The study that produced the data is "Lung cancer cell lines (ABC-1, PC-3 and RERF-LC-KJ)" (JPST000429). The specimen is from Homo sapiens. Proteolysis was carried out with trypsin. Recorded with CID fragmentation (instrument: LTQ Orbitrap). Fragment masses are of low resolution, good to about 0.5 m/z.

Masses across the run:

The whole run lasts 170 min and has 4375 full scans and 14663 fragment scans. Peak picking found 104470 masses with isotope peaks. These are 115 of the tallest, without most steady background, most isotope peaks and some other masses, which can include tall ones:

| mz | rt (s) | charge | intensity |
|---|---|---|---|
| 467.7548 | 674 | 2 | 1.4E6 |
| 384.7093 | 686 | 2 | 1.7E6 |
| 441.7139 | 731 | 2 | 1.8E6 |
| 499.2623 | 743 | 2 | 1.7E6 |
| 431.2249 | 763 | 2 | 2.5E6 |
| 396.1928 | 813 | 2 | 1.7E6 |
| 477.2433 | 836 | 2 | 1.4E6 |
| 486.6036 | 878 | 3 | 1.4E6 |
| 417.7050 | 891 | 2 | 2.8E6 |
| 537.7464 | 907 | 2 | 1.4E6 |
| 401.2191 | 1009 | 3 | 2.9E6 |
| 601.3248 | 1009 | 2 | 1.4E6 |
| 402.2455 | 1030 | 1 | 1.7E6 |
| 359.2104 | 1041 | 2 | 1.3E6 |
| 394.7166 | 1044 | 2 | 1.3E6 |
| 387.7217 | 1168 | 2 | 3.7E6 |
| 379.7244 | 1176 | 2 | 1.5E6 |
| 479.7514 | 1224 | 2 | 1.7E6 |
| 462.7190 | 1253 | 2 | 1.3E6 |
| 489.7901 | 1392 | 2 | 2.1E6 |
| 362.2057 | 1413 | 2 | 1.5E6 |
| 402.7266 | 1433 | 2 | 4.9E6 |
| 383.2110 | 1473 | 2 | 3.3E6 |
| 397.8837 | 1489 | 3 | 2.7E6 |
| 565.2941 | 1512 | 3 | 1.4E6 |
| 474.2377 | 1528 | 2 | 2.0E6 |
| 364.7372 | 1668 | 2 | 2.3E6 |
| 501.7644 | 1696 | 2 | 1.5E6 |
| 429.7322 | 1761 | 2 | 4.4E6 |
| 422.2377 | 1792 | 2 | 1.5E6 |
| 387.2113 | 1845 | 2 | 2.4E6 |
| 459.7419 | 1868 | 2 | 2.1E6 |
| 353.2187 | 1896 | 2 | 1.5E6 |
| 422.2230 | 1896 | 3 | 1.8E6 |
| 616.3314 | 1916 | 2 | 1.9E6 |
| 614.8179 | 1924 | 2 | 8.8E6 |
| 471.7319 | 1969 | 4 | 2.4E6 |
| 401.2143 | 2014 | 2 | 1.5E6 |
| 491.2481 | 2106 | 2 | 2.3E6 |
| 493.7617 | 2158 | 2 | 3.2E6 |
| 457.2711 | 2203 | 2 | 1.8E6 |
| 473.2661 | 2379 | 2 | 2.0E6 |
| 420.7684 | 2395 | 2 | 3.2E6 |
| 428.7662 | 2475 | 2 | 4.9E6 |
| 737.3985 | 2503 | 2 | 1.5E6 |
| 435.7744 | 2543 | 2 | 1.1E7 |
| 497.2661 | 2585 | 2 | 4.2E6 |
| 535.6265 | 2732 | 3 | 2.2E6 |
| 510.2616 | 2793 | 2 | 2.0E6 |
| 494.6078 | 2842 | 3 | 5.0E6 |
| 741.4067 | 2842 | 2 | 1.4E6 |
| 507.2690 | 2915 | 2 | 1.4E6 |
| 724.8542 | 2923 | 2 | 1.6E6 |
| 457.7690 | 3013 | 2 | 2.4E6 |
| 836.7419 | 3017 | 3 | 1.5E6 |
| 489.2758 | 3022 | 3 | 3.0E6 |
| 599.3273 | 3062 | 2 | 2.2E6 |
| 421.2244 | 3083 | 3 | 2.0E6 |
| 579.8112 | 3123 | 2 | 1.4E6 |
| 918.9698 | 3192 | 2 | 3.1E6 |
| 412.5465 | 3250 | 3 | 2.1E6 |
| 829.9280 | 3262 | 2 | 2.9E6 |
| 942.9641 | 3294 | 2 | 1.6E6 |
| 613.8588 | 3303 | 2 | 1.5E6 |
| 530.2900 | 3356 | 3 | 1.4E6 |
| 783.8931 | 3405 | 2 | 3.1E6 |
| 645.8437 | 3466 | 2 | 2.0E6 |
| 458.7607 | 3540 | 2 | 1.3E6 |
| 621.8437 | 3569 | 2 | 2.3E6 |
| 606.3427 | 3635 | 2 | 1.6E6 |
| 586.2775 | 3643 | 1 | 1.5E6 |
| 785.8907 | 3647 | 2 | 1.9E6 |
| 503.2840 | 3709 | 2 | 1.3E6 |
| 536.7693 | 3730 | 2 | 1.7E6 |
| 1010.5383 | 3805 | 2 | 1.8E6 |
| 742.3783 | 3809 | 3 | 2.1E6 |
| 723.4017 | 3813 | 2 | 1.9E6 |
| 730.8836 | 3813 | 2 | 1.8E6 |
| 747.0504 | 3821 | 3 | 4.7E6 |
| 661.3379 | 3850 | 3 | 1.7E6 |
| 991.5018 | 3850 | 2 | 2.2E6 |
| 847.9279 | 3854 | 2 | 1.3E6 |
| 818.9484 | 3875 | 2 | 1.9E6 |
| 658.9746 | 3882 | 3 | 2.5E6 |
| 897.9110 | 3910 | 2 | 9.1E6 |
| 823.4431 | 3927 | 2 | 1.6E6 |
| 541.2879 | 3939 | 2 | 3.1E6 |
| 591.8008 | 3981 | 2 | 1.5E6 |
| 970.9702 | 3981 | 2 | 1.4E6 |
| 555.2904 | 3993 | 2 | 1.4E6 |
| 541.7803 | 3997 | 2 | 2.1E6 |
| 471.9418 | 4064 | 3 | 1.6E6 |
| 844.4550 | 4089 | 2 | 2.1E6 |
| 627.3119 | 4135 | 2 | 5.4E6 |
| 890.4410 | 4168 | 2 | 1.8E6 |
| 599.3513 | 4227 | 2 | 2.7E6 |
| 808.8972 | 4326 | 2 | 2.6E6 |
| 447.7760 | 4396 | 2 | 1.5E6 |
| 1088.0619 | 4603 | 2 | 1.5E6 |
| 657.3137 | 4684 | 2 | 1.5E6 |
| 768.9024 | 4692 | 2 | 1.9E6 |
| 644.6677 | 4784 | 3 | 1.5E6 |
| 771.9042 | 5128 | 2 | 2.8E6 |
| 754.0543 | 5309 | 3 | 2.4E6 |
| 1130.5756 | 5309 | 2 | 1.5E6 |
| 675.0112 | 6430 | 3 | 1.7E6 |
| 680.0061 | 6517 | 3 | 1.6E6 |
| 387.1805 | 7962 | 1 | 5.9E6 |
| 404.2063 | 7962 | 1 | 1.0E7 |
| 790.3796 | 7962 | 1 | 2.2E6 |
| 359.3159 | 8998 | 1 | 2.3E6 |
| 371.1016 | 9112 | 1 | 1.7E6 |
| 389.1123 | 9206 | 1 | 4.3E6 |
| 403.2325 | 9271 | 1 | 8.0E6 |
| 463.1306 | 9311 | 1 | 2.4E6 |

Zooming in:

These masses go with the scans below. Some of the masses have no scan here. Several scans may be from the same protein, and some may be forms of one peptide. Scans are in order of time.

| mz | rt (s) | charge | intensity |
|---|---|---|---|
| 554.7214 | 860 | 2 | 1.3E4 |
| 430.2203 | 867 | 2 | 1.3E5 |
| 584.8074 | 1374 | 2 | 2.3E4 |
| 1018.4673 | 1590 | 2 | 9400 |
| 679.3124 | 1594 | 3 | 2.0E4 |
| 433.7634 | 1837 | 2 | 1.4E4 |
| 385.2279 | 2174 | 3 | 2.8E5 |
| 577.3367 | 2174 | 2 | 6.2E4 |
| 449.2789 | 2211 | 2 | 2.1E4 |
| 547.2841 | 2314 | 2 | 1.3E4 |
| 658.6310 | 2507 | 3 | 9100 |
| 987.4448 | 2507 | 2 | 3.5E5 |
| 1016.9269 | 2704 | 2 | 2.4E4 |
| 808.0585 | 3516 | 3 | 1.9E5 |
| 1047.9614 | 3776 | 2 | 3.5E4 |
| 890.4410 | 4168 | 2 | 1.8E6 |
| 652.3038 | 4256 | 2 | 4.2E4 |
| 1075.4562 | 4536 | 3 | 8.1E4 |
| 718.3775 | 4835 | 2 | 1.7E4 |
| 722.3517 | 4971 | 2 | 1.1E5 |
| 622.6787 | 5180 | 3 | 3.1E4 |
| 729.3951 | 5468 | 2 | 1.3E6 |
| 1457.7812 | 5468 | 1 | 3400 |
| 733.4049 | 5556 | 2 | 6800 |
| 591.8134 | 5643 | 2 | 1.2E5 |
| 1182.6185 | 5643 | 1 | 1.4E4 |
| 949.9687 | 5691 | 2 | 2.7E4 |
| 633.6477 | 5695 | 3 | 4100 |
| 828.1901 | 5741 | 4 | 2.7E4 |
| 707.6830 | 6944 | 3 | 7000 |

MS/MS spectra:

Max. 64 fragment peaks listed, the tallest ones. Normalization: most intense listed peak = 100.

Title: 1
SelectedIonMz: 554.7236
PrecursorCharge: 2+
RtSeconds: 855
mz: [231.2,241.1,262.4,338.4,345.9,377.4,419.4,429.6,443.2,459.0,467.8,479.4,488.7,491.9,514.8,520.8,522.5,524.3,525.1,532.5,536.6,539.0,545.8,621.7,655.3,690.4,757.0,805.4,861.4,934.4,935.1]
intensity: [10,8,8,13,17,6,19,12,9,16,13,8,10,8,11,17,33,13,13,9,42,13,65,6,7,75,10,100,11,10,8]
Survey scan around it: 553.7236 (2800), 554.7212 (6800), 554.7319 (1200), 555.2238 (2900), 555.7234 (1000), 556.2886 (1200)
Fragment ions: y2 262.4, y6 2+ 345.9, y3 377.4, y8 2+ 467.8, parent-H2O 2+ 545.8, y6 690.4, y7 805.4, y8 or b9 934.4
Leading candidate: SSEDPTDDSR - secure, 99%

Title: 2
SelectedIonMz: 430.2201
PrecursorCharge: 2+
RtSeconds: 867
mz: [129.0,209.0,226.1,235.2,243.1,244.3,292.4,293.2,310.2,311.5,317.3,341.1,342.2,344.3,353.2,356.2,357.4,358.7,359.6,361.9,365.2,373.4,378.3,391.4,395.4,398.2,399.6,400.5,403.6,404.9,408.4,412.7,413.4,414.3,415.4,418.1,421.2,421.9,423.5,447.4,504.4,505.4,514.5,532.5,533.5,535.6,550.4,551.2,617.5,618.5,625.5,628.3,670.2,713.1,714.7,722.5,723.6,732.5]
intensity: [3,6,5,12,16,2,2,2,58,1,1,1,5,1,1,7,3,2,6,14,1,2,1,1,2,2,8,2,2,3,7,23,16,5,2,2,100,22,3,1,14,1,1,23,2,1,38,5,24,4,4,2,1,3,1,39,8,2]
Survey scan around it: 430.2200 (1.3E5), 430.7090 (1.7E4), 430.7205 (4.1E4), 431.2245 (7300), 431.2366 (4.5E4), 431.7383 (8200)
Fragment ions: b2 235.2, y2-H2O 292.4, y2 310.2, y6 2+ 361.9, b5-H2O 532.5, b5-H2O iso1 533.5, b5 550.4, b5 iso1 551.2, y5 625.5, y6 722.5, y6 iso1 723.6
Leading candidate: HPVSEYK - probable, 90%

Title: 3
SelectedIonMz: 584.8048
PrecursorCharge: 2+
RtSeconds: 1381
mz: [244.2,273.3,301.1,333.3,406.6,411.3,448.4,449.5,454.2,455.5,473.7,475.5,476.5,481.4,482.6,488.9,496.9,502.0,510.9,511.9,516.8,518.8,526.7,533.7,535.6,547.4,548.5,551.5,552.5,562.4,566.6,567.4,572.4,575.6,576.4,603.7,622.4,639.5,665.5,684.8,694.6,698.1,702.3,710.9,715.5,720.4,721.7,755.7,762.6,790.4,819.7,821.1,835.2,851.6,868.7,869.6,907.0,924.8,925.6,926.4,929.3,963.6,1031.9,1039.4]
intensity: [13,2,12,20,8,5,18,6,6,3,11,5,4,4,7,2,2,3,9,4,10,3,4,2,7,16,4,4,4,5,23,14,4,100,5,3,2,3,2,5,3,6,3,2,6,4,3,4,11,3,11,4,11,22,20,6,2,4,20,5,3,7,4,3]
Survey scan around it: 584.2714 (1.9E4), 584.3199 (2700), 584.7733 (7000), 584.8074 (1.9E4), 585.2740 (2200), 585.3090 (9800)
Fragment ions: b2 244.2, a3 273.3, b3 301.1, y4 or b4 448.4, y5 547.4, y5 iso1 548.5, parent-H2O 2+ 575.6, b6 622.4, y8-NH3 851.6, y8 868.7, y8 iso1 869.6, y9 925.6, y9 iso1 926.4
Leading candidate: RSGFSSVSVSR - uncertain, 50%; else HYQTGQPLPK - outside chance, 15%

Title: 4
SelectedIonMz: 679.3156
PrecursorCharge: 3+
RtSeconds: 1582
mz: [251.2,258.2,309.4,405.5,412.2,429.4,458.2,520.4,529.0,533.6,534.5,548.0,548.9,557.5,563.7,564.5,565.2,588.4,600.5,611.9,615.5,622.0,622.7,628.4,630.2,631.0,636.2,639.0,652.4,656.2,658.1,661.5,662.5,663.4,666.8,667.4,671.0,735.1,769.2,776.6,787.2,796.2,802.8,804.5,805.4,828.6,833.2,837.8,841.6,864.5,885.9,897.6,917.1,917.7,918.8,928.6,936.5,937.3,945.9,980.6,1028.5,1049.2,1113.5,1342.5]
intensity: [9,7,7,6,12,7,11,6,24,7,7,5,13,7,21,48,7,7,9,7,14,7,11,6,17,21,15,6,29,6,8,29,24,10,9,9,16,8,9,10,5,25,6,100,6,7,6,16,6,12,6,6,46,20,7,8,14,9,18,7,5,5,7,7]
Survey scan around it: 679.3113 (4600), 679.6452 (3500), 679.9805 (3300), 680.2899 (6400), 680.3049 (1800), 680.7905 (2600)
Fragment ions: y4-NH3 412.2, y10 2+ 529.0, b6-H2O 630.2, y12 2+ 631.0, b14 2+ 769.2, b7 776.6, b15 2+ 804.5, b8 833.2, y16 2+ 837.8, b17 2+ 917.1, b18-H2O 2+ 936.5, b18 2+ 945.9, b12 1342.5
Leading candidate: YAQTSPQGM(+15.99)PQHPPAPQGQ - secure, 99%

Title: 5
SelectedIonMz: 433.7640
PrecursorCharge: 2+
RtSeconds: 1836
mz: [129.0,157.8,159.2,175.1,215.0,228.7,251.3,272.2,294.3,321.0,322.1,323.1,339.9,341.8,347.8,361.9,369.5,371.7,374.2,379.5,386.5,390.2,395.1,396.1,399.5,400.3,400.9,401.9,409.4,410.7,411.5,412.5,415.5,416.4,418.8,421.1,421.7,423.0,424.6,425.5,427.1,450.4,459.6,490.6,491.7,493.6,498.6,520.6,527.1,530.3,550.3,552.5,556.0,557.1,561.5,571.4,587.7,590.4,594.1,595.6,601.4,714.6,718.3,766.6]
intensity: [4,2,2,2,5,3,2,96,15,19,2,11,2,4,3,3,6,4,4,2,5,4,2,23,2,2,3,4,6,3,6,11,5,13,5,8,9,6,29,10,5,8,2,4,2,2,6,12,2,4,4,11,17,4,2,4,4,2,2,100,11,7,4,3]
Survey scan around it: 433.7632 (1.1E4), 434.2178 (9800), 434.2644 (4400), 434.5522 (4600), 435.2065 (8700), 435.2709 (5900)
Fragment ions: b2 or y2 272.2, y3 369.5, b4 498.6, y5 595.6
Leading candidate: RDLLPPR - outside chance, 35%

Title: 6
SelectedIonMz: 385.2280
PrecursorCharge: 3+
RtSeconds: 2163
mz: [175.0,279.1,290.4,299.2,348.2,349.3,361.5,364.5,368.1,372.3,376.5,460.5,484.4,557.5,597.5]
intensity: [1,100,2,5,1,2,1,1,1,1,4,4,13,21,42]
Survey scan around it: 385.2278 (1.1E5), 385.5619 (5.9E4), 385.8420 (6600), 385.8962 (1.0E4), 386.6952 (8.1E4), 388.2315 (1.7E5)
Fragment ions: y5 2+ 279.1, b5 2+ 299.2, b7 2+ 376.5, y4 460.5, b4 484.4, y5 557.5, b5 597.5
Leading candidate: KELLLPGNNR - secure, 99%

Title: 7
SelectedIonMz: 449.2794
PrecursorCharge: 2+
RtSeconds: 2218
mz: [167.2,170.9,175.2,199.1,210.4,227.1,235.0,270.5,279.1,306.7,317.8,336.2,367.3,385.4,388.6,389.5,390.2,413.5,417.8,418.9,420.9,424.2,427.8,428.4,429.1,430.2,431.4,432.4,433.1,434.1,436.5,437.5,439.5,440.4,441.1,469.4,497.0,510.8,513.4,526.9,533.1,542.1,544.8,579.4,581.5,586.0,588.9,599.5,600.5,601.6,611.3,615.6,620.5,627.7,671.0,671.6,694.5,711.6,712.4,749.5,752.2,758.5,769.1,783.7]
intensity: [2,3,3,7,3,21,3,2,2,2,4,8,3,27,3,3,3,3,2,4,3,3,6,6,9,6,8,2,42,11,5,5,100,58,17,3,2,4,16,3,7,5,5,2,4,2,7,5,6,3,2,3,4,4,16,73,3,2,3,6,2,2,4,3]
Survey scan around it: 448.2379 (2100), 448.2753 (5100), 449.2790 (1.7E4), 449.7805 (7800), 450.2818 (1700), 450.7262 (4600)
Fragment ions: y1 175.2, b2 227.1, y3 or b4 385.4, y4 or b5 513.4, y5 600.5, y5 iso1 601.6, y6 671.6
Leading candidate: LLASQPLR - secure, 98%

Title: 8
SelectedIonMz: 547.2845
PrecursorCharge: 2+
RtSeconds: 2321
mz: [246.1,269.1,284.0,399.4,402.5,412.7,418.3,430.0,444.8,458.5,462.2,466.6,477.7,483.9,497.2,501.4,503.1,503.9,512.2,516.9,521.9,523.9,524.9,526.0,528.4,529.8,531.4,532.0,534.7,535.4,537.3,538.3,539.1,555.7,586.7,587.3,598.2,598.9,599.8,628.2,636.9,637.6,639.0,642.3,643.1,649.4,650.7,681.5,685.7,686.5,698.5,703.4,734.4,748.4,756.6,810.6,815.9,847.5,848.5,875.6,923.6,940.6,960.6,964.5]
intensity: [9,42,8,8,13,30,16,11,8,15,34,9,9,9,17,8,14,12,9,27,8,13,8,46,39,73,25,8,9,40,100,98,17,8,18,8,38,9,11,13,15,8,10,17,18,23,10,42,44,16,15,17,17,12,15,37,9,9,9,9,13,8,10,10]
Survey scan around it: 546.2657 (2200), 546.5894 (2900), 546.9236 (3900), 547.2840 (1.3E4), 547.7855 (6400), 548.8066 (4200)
Fragment ions: y8 2+ 462.2, y4 537.3, y6 681.5, b8 756.6, y7 810.6, y8 923.6
Leading candidate: GLIEGSAQYR - favoured, 65%

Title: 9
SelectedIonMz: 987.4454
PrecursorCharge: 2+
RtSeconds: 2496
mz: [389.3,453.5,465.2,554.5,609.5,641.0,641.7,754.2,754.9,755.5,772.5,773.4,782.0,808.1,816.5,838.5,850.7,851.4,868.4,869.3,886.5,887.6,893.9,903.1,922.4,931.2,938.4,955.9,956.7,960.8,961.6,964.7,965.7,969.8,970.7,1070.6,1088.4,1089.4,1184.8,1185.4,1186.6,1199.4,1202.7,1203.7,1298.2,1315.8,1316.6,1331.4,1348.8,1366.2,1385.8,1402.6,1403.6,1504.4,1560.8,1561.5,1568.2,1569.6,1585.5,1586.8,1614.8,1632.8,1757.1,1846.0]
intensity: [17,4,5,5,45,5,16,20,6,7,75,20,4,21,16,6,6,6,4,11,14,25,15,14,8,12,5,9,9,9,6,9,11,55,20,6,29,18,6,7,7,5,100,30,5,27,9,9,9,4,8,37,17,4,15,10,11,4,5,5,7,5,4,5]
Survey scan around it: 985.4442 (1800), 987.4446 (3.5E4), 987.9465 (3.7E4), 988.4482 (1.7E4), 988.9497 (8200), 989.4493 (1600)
Fragment ions: y4 389.3, b6-H2O 453.5, b7-H2O 554.5, y6 609.5, y7 or b9 772.5, y16 2+ 816.5, b10-H2O 868.4, b10 886.5, y8 887.6, y19 2+ 931.2, y10 1088.4, y10 iso1 1089.4, y11 1202.7, y11 iso1 1203.7, y12 1315.8, y12 iso1 1316.6, b14-NH3 1348.8, y13-NH3 1385.8, y13 1402.6, y13 iso1 1403.6, y15 1560.8
Leading candidate: IGGDAGTSLNSNDYGYGGQK - secure, 99%

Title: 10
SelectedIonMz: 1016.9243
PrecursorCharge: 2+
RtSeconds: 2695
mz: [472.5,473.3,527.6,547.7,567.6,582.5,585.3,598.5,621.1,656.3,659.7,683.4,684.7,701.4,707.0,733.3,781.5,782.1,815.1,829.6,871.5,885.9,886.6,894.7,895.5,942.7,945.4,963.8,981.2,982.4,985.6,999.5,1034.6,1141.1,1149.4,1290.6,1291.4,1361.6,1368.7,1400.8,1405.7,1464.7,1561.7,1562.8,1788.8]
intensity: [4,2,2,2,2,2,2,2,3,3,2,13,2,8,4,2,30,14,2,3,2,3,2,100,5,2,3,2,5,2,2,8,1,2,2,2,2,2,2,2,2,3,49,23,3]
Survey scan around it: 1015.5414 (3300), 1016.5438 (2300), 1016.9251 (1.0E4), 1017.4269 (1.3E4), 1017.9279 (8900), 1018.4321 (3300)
Fragment ions: y14 2+ 781.5, y12 1361.6, y14 or b15 1561.7
Leading candidate: GDPDSEADSIDSDQEDPLK - uncertain, 60%

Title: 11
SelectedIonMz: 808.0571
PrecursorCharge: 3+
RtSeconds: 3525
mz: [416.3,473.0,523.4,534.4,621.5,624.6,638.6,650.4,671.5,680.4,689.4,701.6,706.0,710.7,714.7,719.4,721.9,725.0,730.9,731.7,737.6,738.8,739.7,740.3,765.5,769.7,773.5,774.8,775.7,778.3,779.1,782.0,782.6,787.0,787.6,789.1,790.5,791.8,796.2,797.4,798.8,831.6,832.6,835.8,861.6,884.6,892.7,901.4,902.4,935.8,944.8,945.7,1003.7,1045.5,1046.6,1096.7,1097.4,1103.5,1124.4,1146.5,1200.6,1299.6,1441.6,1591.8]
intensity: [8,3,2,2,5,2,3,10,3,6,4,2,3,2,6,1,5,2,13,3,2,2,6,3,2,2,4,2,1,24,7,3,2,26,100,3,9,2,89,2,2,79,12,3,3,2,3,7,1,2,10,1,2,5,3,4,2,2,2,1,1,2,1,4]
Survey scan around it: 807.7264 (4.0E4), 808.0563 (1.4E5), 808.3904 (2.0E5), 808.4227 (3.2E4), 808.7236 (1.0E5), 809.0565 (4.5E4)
Fragment ions: y7 2+ 416.3, y8 2+ 473.0, y9 2+ 523.4, y4 534.4, y5 621.5, y11 2+ 624.6, b13 2+ 689.4, y13 2+ 710.7, b14-H2O 2+ 730.9, b15-H2O 2+ 787.6, b15 2+ 796.2, y7 831.6, y7 iso1 832.6, y8 944.8, y8 iso1 945.7, b9 1003.7, y9 1045.5, y9 iso1 1046.6, b15 1591.8
Leading candidate: VINAAHSFYN(+0.98)GTTTLPISDEDR - probable, 85%

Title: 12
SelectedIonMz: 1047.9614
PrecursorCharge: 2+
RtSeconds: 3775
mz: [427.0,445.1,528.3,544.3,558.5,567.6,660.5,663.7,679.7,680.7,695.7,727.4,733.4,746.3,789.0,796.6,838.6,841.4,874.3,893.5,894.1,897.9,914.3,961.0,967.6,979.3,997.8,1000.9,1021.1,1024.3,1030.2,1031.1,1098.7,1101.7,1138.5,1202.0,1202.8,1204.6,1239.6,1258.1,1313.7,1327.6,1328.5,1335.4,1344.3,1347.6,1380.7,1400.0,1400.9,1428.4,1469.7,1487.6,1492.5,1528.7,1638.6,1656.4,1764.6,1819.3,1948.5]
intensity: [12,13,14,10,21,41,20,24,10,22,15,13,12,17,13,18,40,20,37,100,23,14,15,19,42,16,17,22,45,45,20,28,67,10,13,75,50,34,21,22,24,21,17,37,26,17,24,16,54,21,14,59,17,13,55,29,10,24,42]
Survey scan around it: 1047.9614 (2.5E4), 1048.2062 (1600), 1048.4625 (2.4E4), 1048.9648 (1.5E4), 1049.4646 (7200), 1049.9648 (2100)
Fragment ions: b4 445.1, y4 567.6, y5 680.7, y6-H2O 733.4, y7 838.6, y8 967.6, y9 1098.7, b11-H2O 1239.6, y11 1313.7, b12-NH3 1327.6, b12-NH3 iso1 1328.5, y12 1400.9, y13-H2O 1469.7, y13 1487.6, b14 1528.7
Leading candidate: DTLDYSSNTMESALQYEK - secure, 99%

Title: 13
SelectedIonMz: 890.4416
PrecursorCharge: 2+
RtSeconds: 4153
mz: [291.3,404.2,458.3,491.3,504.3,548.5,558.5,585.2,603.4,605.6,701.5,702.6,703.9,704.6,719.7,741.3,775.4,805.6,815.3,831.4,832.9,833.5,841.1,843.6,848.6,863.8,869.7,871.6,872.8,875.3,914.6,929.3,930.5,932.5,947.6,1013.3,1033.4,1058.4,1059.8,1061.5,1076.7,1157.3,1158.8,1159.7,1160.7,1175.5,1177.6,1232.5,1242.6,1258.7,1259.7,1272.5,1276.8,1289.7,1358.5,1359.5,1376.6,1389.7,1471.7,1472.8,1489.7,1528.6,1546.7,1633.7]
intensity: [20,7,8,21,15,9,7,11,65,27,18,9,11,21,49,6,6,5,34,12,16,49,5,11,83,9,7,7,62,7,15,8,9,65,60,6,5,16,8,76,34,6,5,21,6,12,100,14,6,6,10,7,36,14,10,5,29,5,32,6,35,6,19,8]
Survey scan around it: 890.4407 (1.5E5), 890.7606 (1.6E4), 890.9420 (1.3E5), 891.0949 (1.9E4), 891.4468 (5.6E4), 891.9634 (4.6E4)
Fragment ions: y3 291.3, y4 404.2, y5 491.3, b5 504.3, y6 548.5, b6-H2O 585.2, b6 603.4, y7 605.6, y8-H2O 701.5, y8-H2O iso1 702.6, b7 704.6, y8 719.7, a8 805.6, b8-H2O 815.3, y9-NH3 831.4, b8 833.5, y9 848.6, b9-H2O 914.6, y10-NH3 930.5, b9 932.5, y10 947.6, b10 1061.5, y11 1076.7, b11-NH3 1158.8, y12-H2O 1159.7, b11 1175.5, y12 1177.6, b12 1232.5, y13-H2O 1258.7, y13-NH3 1259.7, b13-NH3 1272.5, y13 1276.8, b13 1289.7, b14 1376.6, y14 1389.7, b15-H2O 1471.7, b15 1489.7, b16 1546.7, b17 1633.7
Leading candidate: GADFLVTEVENGGSLGSK - secure, 99%

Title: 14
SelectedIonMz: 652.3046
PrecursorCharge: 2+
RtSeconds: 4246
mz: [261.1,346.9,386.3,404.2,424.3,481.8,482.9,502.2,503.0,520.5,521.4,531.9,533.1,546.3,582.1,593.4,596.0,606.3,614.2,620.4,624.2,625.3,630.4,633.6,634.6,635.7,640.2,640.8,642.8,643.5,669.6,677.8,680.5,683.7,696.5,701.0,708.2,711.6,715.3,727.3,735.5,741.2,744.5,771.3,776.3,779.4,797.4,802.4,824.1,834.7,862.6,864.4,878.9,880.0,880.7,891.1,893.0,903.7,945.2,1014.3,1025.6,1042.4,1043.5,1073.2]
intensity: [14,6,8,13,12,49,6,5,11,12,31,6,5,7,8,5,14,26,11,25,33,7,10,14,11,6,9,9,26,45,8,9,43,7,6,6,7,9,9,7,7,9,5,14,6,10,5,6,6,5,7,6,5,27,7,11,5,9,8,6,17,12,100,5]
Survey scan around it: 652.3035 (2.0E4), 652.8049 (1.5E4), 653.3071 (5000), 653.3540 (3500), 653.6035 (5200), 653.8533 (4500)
Fragment ions: b2 261.1, y3-H2O 386.3, y3 404.2, b3 424.3, y9 2+ 596.0, b5-H2O 606.3, b5 624.2, b5 iso1 625.3, parent-H2O 2+ 643.5, y5 680.5, b6 771.3, y6 779.4, y8 1043.5
Leading candidate: IM(+15.99)YTVFEHTF - secure, 99%

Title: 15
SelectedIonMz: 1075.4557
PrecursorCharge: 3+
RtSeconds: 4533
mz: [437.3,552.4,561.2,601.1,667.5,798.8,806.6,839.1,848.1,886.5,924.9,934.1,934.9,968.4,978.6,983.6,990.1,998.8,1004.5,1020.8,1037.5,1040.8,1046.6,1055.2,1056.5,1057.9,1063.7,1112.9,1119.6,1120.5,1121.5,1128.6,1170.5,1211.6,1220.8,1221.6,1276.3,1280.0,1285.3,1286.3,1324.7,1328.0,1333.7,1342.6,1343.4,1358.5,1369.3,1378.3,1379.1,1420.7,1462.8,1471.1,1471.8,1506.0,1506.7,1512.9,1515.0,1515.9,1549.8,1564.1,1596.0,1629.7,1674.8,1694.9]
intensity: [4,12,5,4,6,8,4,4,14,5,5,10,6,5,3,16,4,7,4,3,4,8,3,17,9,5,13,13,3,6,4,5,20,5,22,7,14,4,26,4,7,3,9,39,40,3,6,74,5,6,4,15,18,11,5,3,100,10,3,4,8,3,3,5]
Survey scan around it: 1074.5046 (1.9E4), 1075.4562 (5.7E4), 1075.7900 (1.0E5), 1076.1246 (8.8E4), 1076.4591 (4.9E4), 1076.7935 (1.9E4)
Fragment ions: y3 437.3, y4 552.4, y5 667.5, y13 2+ 798.8, b15-H2O 2+ 806.6, y14 2+ 848.1, b8 886.5, y16 2+ 934.1, y8 983.6, y17 2+ 998.8, y18 2+ 1055.2, y19 2+ or b20-H2O 2+ 1112.9, y9 1120.5, y20 2+ 1170.5, y21 2+ 1220.8, y22-H2O 2+ 1276.3, b23 2+ 1280.0, y22 2+ 1285.3, y23-H2O 2+ 1333.7, y23 2+ 1342.6, y24 2+ 1378.3, y25 2+ 1471.1, y26-H2O 2+ 1506.0, y26 2+ 1515.0, y13 1596.0, b15 1629.7, y14 1694.9
Leading candidate: PVSWADETDDLEGDVSTTWHSNDDDVYR - probable, 90%

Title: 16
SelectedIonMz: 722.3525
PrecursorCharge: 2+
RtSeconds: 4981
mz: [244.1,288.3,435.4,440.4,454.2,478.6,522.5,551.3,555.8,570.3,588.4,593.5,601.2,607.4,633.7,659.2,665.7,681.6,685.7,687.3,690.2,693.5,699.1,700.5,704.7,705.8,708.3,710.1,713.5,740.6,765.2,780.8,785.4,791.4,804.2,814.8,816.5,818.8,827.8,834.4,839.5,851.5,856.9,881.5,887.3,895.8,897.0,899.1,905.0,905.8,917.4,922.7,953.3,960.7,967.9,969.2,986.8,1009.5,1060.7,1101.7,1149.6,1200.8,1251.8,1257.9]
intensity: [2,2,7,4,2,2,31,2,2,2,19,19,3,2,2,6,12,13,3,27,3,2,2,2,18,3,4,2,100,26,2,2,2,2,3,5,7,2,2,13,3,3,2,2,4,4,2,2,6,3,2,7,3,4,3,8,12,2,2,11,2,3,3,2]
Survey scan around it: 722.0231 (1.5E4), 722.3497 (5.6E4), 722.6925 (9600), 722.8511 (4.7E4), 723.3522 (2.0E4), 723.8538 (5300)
Fragment ions: y2 288.3, y3 435.4, b4-H2O 440.4, y4 522.5, b5-NH3 588.4, y5 593.5, y10 2+ 601.2, parent-H2O 2+ 713.5, y6 740.6, b7-NH3 834.4, b7 851.5, b8 922.7, y8 986.8, y9 1101.7, y10 1200.8, b11-H2O 1251.8
Leading candidate: QDVDM(+15.99)VFASFIR - secure, 99%

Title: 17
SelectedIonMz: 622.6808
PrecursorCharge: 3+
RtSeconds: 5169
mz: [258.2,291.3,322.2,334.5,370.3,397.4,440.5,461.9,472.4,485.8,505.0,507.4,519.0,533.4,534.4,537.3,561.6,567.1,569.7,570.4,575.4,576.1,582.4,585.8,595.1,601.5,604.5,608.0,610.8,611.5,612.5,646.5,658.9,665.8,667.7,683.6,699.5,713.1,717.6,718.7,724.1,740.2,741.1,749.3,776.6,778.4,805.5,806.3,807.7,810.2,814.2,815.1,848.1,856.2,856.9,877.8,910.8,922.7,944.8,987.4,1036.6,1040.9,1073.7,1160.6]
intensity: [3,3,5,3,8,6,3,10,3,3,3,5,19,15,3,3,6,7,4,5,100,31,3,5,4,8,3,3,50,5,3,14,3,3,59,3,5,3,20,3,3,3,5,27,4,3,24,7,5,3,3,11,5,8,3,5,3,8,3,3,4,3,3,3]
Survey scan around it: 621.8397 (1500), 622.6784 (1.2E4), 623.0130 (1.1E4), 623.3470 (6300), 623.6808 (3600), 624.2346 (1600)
Fragment ions: y3 370.3, b8 2+ 461.9, b9 2+ 519.0, y4 533.4, y4 iso1 534.4, b10 2+ 575.4, b11 2+ 610.8, y5 646.5, b12 2+ 667.7, y6-H2O 699.5, y6 717.6, y6 iso1 718.7, b13 2+ 749.3, b7-NH3 776.6, b14 2+ 805.5, b8 922.7, b9 1036.6, y9 1073.7
Leading candidate: RPNQALLENIALYLTH - secure, 99%

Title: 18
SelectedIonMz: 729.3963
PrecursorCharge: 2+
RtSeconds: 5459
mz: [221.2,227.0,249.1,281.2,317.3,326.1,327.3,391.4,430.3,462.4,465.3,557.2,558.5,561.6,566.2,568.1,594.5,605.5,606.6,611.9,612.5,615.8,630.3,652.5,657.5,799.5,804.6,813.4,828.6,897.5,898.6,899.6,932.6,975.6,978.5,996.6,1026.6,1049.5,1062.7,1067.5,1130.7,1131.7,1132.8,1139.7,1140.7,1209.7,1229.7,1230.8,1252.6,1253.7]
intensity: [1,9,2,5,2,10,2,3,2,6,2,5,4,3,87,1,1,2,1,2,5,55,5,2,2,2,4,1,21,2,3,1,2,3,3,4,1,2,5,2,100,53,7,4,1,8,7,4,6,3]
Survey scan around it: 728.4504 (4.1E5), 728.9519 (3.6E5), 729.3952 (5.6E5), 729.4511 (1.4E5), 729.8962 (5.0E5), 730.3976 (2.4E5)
Fragment ions: a2 221.2, b2 249.1, y3 391.4, y4 462.4, b4-H2O 465.3, y11 2+ 605.5, b5-H2O 612.5, b5 630.3, y8 828.6, b8 897.5, y9 975.6, b9-H2O 978.5, b9 996.6, y10 1062.7, b10 1067.5, y11 1209.7
Leading candidate: TFFSFPAVVAPFK - probable, 90%

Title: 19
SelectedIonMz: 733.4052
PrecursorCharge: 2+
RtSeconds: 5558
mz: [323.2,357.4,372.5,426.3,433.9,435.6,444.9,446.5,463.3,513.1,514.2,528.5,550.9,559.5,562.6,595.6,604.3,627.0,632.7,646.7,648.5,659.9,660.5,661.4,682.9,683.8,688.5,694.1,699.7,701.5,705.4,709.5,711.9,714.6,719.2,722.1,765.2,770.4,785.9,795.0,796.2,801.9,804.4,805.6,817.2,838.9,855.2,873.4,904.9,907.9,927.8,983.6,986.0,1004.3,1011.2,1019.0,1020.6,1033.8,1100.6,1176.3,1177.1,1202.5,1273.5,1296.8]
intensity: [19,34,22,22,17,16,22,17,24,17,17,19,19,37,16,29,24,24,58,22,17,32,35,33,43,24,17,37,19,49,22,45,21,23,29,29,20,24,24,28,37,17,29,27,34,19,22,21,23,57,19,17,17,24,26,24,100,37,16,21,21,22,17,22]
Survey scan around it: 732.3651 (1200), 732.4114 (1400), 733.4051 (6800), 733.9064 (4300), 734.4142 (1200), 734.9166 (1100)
Fragment ions: y4 446.5, y5 559.5, b5 562.6, y11 2+ 648.5, y8 904.9, b9 1020.6, y9 1033.8
Leading candidate: IGFDEVFVISLAR - secure, 99%

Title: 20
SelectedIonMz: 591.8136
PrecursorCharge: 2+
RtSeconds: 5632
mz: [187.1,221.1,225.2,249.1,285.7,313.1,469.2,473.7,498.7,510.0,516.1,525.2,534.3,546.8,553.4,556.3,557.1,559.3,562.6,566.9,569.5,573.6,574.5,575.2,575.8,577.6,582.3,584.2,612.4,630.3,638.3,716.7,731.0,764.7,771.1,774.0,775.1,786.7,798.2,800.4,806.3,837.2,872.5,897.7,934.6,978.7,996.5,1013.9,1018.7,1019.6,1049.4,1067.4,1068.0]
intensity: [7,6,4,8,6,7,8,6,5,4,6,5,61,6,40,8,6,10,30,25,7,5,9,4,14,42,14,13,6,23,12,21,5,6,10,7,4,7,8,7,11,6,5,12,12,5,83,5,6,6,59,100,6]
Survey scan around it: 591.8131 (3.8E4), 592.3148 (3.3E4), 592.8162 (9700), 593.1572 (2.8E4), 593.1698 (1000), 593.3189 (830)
Against scan 18, this peptide measures about 275.17 Da lighter. The peaks in common include scan 18's b2, b5, b9 and b10. Moved by the same mass: scan 18's y4 to 187.1 (y2 here), y8 to 553.4 (y6 here), y11 to 934.6 (y9 here).
Fragment ions: y2 187.1, a2 221.1, b2 249.1, y6 553.4, b5-H2O 612.4, b5 630.3, b7 798.2, y9 934.6, b9-H2O 978.7, b9 996.5, b10-H2O 1049.4, b10 1067.4
Leading candidate: TFFSFPAVVAP - secure, 99%

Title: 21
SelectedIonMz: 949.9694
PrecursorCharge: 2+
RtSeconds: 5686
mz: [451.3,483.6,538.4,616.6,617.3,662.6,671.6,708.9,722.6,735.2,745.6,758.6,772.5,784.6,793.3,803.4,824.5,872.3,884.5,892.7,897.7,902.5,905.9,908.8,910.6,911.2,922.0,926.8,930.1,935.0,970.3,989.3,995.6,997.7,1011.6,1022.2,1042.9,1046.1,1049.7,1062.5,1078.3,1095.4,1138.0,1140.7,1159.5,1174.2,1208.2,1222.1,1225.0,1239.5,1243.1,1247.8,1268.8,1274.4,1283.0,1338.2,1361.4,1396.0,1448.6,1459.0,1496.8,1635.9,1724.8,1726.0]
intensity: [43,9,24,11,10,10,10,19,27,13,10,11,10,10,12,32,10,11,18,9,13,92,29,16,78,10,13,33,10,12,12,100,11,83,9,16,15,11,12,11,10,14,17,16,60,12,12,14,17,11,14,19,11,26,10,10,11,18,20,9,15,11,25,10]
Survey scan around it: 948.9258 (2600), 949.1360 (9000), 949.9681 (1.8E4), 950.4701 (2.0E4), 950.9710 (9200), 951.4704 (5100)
Fragment ions: y3 451.3, y4 538.4, b7 803.4, b8-H2O 884.5, y16 2+ 892.7, b8 902.5, y8 910.6, b9 989.3, y9 997.7, b11 1159.5, b14 1448.6, b16 1724.8, b16 iso1 1726.0
Leading candidate: DVMSALWVSGLDSSYLR - secure, 99%

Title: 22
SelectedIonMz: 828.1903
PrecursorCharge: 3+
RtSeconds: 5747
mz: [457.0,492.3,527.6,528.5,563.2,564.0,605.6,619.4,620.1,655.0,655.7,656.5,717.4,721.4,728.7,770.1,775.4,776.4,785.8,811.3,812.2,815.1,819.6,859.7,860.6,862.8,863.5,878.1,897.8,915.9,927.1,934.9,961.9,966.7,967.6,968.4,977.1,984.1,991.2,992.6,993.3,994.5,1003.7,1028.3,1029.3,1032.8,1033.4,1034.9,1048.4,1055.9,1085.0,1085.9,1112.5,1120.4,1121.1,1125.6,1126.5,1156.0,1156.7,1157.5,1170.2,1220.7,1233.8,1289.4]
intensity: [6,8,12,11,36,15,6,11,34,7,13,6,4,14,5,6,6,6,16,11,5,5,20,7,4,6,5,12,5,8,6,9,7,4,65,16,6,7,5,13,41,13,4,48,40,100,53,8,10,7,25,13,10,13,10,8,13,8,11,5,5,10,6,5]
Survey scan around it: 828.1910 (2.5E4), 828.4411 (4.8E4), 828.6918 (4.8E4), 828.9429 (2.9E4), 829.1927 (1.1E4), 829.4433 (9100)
Fragment ions: -
Leading candidate: no peptide assigned

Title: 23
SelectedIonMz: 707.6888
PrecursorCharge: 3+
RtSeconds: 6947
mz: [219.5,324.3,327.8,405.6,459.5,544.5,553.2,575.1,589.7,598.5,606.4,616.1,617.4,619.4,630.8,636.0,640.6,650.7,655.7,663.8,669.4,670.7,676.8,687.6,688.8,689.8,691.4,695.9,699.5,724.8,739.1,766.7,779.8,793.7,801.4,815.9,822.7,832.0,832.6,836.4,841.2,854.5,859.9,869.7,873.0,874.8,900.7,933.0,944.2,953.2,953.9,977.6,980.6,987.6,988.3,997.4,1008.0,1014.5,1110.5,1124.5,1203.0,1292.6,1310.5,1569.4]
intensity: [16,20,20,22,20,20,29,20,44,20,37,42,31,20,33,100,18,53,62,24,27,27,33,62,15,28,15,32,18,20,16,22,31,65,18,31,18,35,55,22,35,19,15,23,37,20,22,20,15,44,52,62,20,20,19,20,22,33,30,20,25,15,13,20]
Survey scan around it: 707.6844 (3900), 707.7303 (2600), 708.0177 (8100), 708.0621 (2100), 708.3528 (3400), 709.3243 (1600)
Fragment ions: -
Leading candidate: unidentified

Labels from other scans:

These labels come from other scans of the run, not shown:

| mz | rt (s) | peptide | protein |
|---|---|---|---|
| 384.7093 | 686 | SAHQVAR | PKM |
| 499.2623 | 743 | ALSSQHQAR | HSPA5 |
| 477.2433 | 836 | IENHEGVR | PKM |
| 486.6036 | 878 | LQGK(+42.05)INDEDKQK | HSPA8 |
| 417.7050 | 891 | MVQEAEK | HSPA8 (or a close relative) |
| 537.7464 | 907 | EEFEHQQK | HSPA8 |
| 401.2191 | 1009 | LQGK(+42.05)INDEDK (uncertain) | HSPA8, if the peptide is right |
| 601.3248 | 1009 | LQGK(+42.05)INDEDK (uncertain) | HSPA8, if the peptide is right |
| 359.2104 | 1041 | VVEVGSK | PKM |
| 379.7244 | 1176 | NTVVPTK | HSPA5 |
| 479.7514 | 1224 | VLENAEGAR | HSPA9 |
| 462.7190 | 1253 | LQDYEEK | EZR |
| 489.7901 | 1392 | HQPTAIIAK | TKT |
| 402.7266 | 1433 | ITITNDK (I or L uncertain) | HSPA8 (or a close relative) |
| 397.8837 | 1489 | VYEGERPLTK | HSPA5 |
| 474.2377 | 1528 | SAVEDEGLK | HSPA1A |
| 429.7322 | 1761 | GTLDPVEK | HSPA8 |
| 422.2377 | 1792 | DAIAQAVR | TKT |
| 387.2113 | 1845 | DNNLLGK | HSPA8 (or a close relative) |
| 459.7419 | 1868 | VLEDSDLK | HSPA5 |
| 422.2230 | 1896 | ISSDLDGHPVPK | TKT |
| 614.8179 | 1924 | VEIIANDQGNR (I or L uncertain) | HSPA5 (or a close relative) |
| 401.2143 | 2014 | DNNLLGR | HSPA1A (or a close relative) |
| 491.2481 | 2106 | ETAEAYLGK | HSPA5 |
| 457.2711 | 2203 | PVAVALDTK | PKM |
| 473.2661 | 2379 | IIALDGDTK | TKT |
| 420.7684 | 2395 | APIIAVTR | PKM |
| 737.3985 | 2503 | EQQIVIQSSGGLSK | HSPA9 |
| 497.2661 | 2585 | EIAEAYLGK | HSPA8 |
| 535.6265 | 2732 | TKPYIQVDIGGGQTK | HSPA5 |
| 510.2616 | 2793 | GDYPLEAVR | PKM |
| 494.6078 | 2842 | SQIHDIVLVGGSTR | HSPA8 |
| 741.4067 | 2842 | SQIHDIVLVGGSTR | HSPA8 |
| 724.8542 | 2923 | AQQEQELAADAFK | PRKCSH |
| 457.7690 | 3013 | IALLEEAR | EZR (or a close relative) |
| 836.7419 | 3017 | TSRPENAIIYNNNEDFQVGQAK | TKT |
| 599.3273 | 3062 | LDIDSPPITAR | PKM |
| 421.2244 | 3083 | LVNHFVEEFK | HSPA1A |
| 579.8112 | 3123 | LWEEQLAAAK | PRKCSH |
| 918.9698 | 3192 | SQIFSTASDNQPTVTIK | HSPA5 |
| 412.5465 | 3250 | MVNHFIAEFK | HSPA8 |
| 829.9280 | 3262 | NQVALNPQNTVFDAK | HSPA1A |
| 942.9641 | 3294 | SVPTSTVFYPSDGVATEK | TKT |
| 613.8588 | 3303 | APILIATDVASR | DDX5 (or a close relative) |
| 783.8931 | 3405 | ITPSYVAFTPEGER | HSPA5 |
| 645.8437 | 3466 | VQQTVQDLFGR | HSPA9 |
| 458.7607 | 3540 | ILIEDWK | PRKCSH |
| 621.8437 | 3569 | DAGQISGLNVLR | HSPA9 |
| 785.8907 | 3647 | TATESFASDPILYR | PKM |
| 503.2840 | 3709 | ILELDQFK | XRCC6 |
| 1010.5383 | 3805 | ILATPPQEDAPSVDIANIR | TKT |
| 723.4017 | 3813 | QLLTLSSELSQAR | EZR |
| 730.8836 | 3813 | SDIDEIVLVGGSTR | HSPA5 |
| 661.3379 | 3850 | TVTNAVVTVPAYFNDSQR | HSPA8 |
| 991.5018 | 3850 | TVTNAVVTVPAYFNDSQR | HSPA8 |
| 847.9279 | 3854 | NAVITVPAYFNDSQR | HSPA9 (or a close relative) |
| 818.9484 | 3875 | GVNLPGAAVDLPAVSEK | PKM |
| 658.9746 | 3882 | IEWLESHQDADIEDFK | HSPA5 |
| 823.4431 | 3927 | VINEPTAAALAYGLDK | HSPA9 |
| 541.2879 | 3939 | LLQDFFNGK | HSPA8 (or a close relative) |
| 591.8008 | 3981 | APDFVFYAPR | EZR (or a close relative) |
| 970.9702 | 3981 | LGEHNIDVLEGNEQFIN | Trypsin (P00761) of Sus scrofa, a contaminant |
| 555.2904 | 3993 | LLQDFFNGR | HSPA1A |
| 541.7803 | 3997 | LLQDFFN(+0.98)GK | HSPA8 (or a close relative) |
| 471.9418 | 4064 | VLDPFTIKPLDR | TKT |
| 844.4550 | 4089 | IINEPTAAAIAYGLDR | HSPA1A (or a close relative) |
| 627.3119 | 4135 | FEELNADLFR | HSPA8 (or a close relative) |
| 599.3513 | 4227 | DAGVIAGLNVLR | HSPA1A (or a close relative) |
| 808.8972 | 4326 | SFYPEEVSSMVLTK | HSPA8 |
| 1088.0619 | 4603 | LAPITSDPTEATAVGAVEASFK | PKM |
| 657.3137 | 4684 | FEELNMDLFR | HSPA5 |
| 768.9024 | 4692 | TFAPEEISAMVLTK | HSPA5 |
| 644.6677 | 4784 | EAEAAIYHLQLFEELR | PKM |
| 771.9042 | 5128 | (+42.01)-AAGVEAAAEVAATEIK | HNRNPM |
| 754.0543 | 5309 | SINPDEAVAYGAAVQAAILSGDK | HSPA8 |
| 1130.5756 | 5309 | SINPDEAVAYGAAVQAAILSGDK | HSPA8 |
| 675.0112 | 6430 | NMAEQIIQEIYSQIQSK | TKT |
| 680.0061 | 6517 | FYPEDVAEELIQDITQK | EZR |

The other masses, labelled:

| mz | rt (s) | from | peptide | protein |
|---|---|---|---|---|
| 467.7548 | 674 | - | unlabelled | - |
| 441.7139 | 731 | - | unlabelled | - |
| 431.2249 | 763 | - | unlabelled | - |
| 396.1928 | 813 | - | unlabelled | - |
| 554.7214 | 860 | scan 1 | SSEDPTDDSR | OPTN |
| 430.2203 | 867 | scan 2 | HPVSEYK | COLGALT1 |
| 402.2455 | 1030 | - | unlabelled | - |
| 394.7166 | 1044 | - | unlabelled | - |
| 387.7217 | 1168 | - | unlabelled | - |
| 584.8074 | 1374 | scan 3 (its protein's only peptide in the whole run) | RSGFSSVSVSR (uncertain) | KRT6A (or a close relative), a contaminant, if the peptide is right (rests on one peptide) |
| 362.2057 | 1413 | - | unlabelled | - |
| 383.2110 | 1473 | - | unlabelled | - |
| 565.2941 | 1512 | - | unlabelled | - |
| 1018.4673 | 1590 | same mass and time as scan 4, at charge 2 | YAQTSPQGM(+15.99)PQHPPAPQGQ | FUBP1 |
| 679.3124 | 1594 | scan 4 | YAQTSPQGM(+15.99)PQHPPAPQGQ | FUBP1 |
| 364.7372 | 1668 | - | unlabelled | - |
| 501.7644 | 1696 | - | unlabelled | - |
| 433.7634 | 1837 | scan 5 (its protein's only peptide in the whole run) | RDLLPPR (only a guess) | SPAG11A (or a close relative), if the peptide is right (rests on one peptide) |
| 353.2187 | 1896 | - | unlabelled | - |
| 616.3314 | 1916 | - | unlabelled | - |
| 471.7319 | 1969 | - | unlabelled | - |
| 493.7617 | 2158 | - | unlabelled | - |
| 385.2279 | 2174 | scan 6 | KELLLPGNNR | ICAM1 |
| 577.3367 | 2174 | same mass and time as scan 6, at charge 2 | KELLLPGNNR | ICAM1 |
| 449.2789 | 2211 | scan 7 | LLASQPLR | CERCAM (or a close relative) |
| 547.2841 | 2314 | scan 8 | GLIEGSAQYR (uncertain) | ECD, if the peptide is right |
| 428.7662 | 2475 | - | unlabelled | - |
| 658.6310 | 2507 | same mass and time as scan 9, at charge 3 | IGGDAGTSLNSNDYGYGGQK | FUBP1 |
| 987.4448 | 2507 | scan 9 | IGGDAGTSLNSNDYGYGGQK | FUBP1 |
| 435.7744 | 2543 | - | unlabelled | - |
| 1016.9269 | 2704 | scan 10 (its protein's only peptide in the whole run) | GDPDSEADSIDSDQEDPLK (uncertain) | KANSL2, if the peptide is right (rests on one peptide) |
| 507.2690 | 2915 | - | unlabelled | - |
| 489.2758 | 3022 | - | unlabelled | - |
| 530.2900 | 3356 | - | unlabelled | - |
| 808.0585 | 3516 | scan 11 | VINAAHSFYN(+0.98)GTTTLPISDEDR | GMPS |
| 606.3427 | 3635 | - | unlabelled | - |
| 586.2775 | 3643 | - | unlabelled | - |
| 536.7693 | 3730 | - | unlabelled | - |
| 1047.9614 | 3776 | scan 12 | DTLDYSSNTMESALQYEK | CARS1 |
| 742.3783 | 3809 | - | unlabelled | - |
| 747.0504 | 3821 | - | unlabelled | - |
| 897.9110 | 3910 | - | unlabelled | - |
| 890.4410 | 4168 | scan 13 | GADFLVTEVENGGSLGSK | PKM |
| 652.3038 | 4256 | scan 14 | IM(+15.99)YTVFEHTF | GARS1 |
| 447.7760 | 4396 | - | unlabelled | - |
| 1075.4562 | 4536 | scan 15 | PVSWADETDDLEGDVSTTWHSNDDDVYR | - |
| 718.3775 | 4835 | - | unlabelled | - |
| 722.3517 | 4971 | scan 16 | QDVDM(+15.99)VFASFIR | PKM |
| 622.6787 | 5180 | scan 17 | RPNQALLENIALYLTH | CARS1 |
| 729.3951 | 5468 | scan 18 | TFFSFPAVVAPFK | GARS1 |
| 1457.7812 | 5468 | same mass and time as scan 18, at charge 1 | TFFSFPAVVAPFK | GARS1 |
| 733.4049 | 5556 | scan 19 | IGFDEVFVISLAR | CERCAM |
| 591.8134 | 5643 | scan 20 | TFFSFPAVVAP | GARS1 |
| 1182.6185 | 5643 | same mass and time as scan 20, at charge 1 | TFFSFPAVVAP | GARS1 |
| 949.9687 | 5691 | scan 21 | DVMSALWVSGLDSSYLR | GAN |
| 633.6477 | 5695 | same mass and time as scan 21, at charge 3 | DVMSALWVSGLDSSYLR | GAN |
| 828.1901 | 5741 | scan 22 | unlabelled | - |
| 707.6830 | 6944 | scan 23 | unlabelled | - |
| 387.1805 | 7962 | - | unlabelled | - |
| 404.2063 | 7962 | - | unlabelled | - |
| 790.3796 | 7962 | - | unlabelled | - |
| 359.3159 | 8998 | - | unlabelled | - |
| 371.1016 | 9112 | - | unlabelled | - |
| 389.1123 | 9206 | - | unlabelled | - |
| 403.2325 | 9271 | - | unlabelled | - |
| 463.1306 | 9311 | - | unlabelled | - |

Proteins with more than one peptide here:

- Scans 4 and 9: 2 peptides of Far upstream element-binding protein 1 (FUBP1, Q96AE4). These scans cover residues 45-64 and 626-644 of its 644 residues.
- Scans 7 and 19: 2 peptides of Inactive glycosyltransferase 25 family member 3 (CERCAM, Q5T4B2). These scans cover residues 317-329 and 487-494 of its 595 residues. 1 of the peptides could also come from a close relative.
- Scans 12 and 17: 2 peptides of Cysteine--tRNA ligase, cytoplasmic (CARS1, P49589). These scans cover residues 440-457 and 538-553 of its 748 residues.
- Scans 13 and 16: 2 peptides of Pyruvate kinase PKM (PKM, P14618). These scans cover residues 189-206 and 235-246 of its 531 residues.
- Scans 14, 18 and 20: 3 peptides of Glycine--tRNA ligase (GARS1, P41250). These scans cover residues 584-593 and 603-615 of its 739 residues.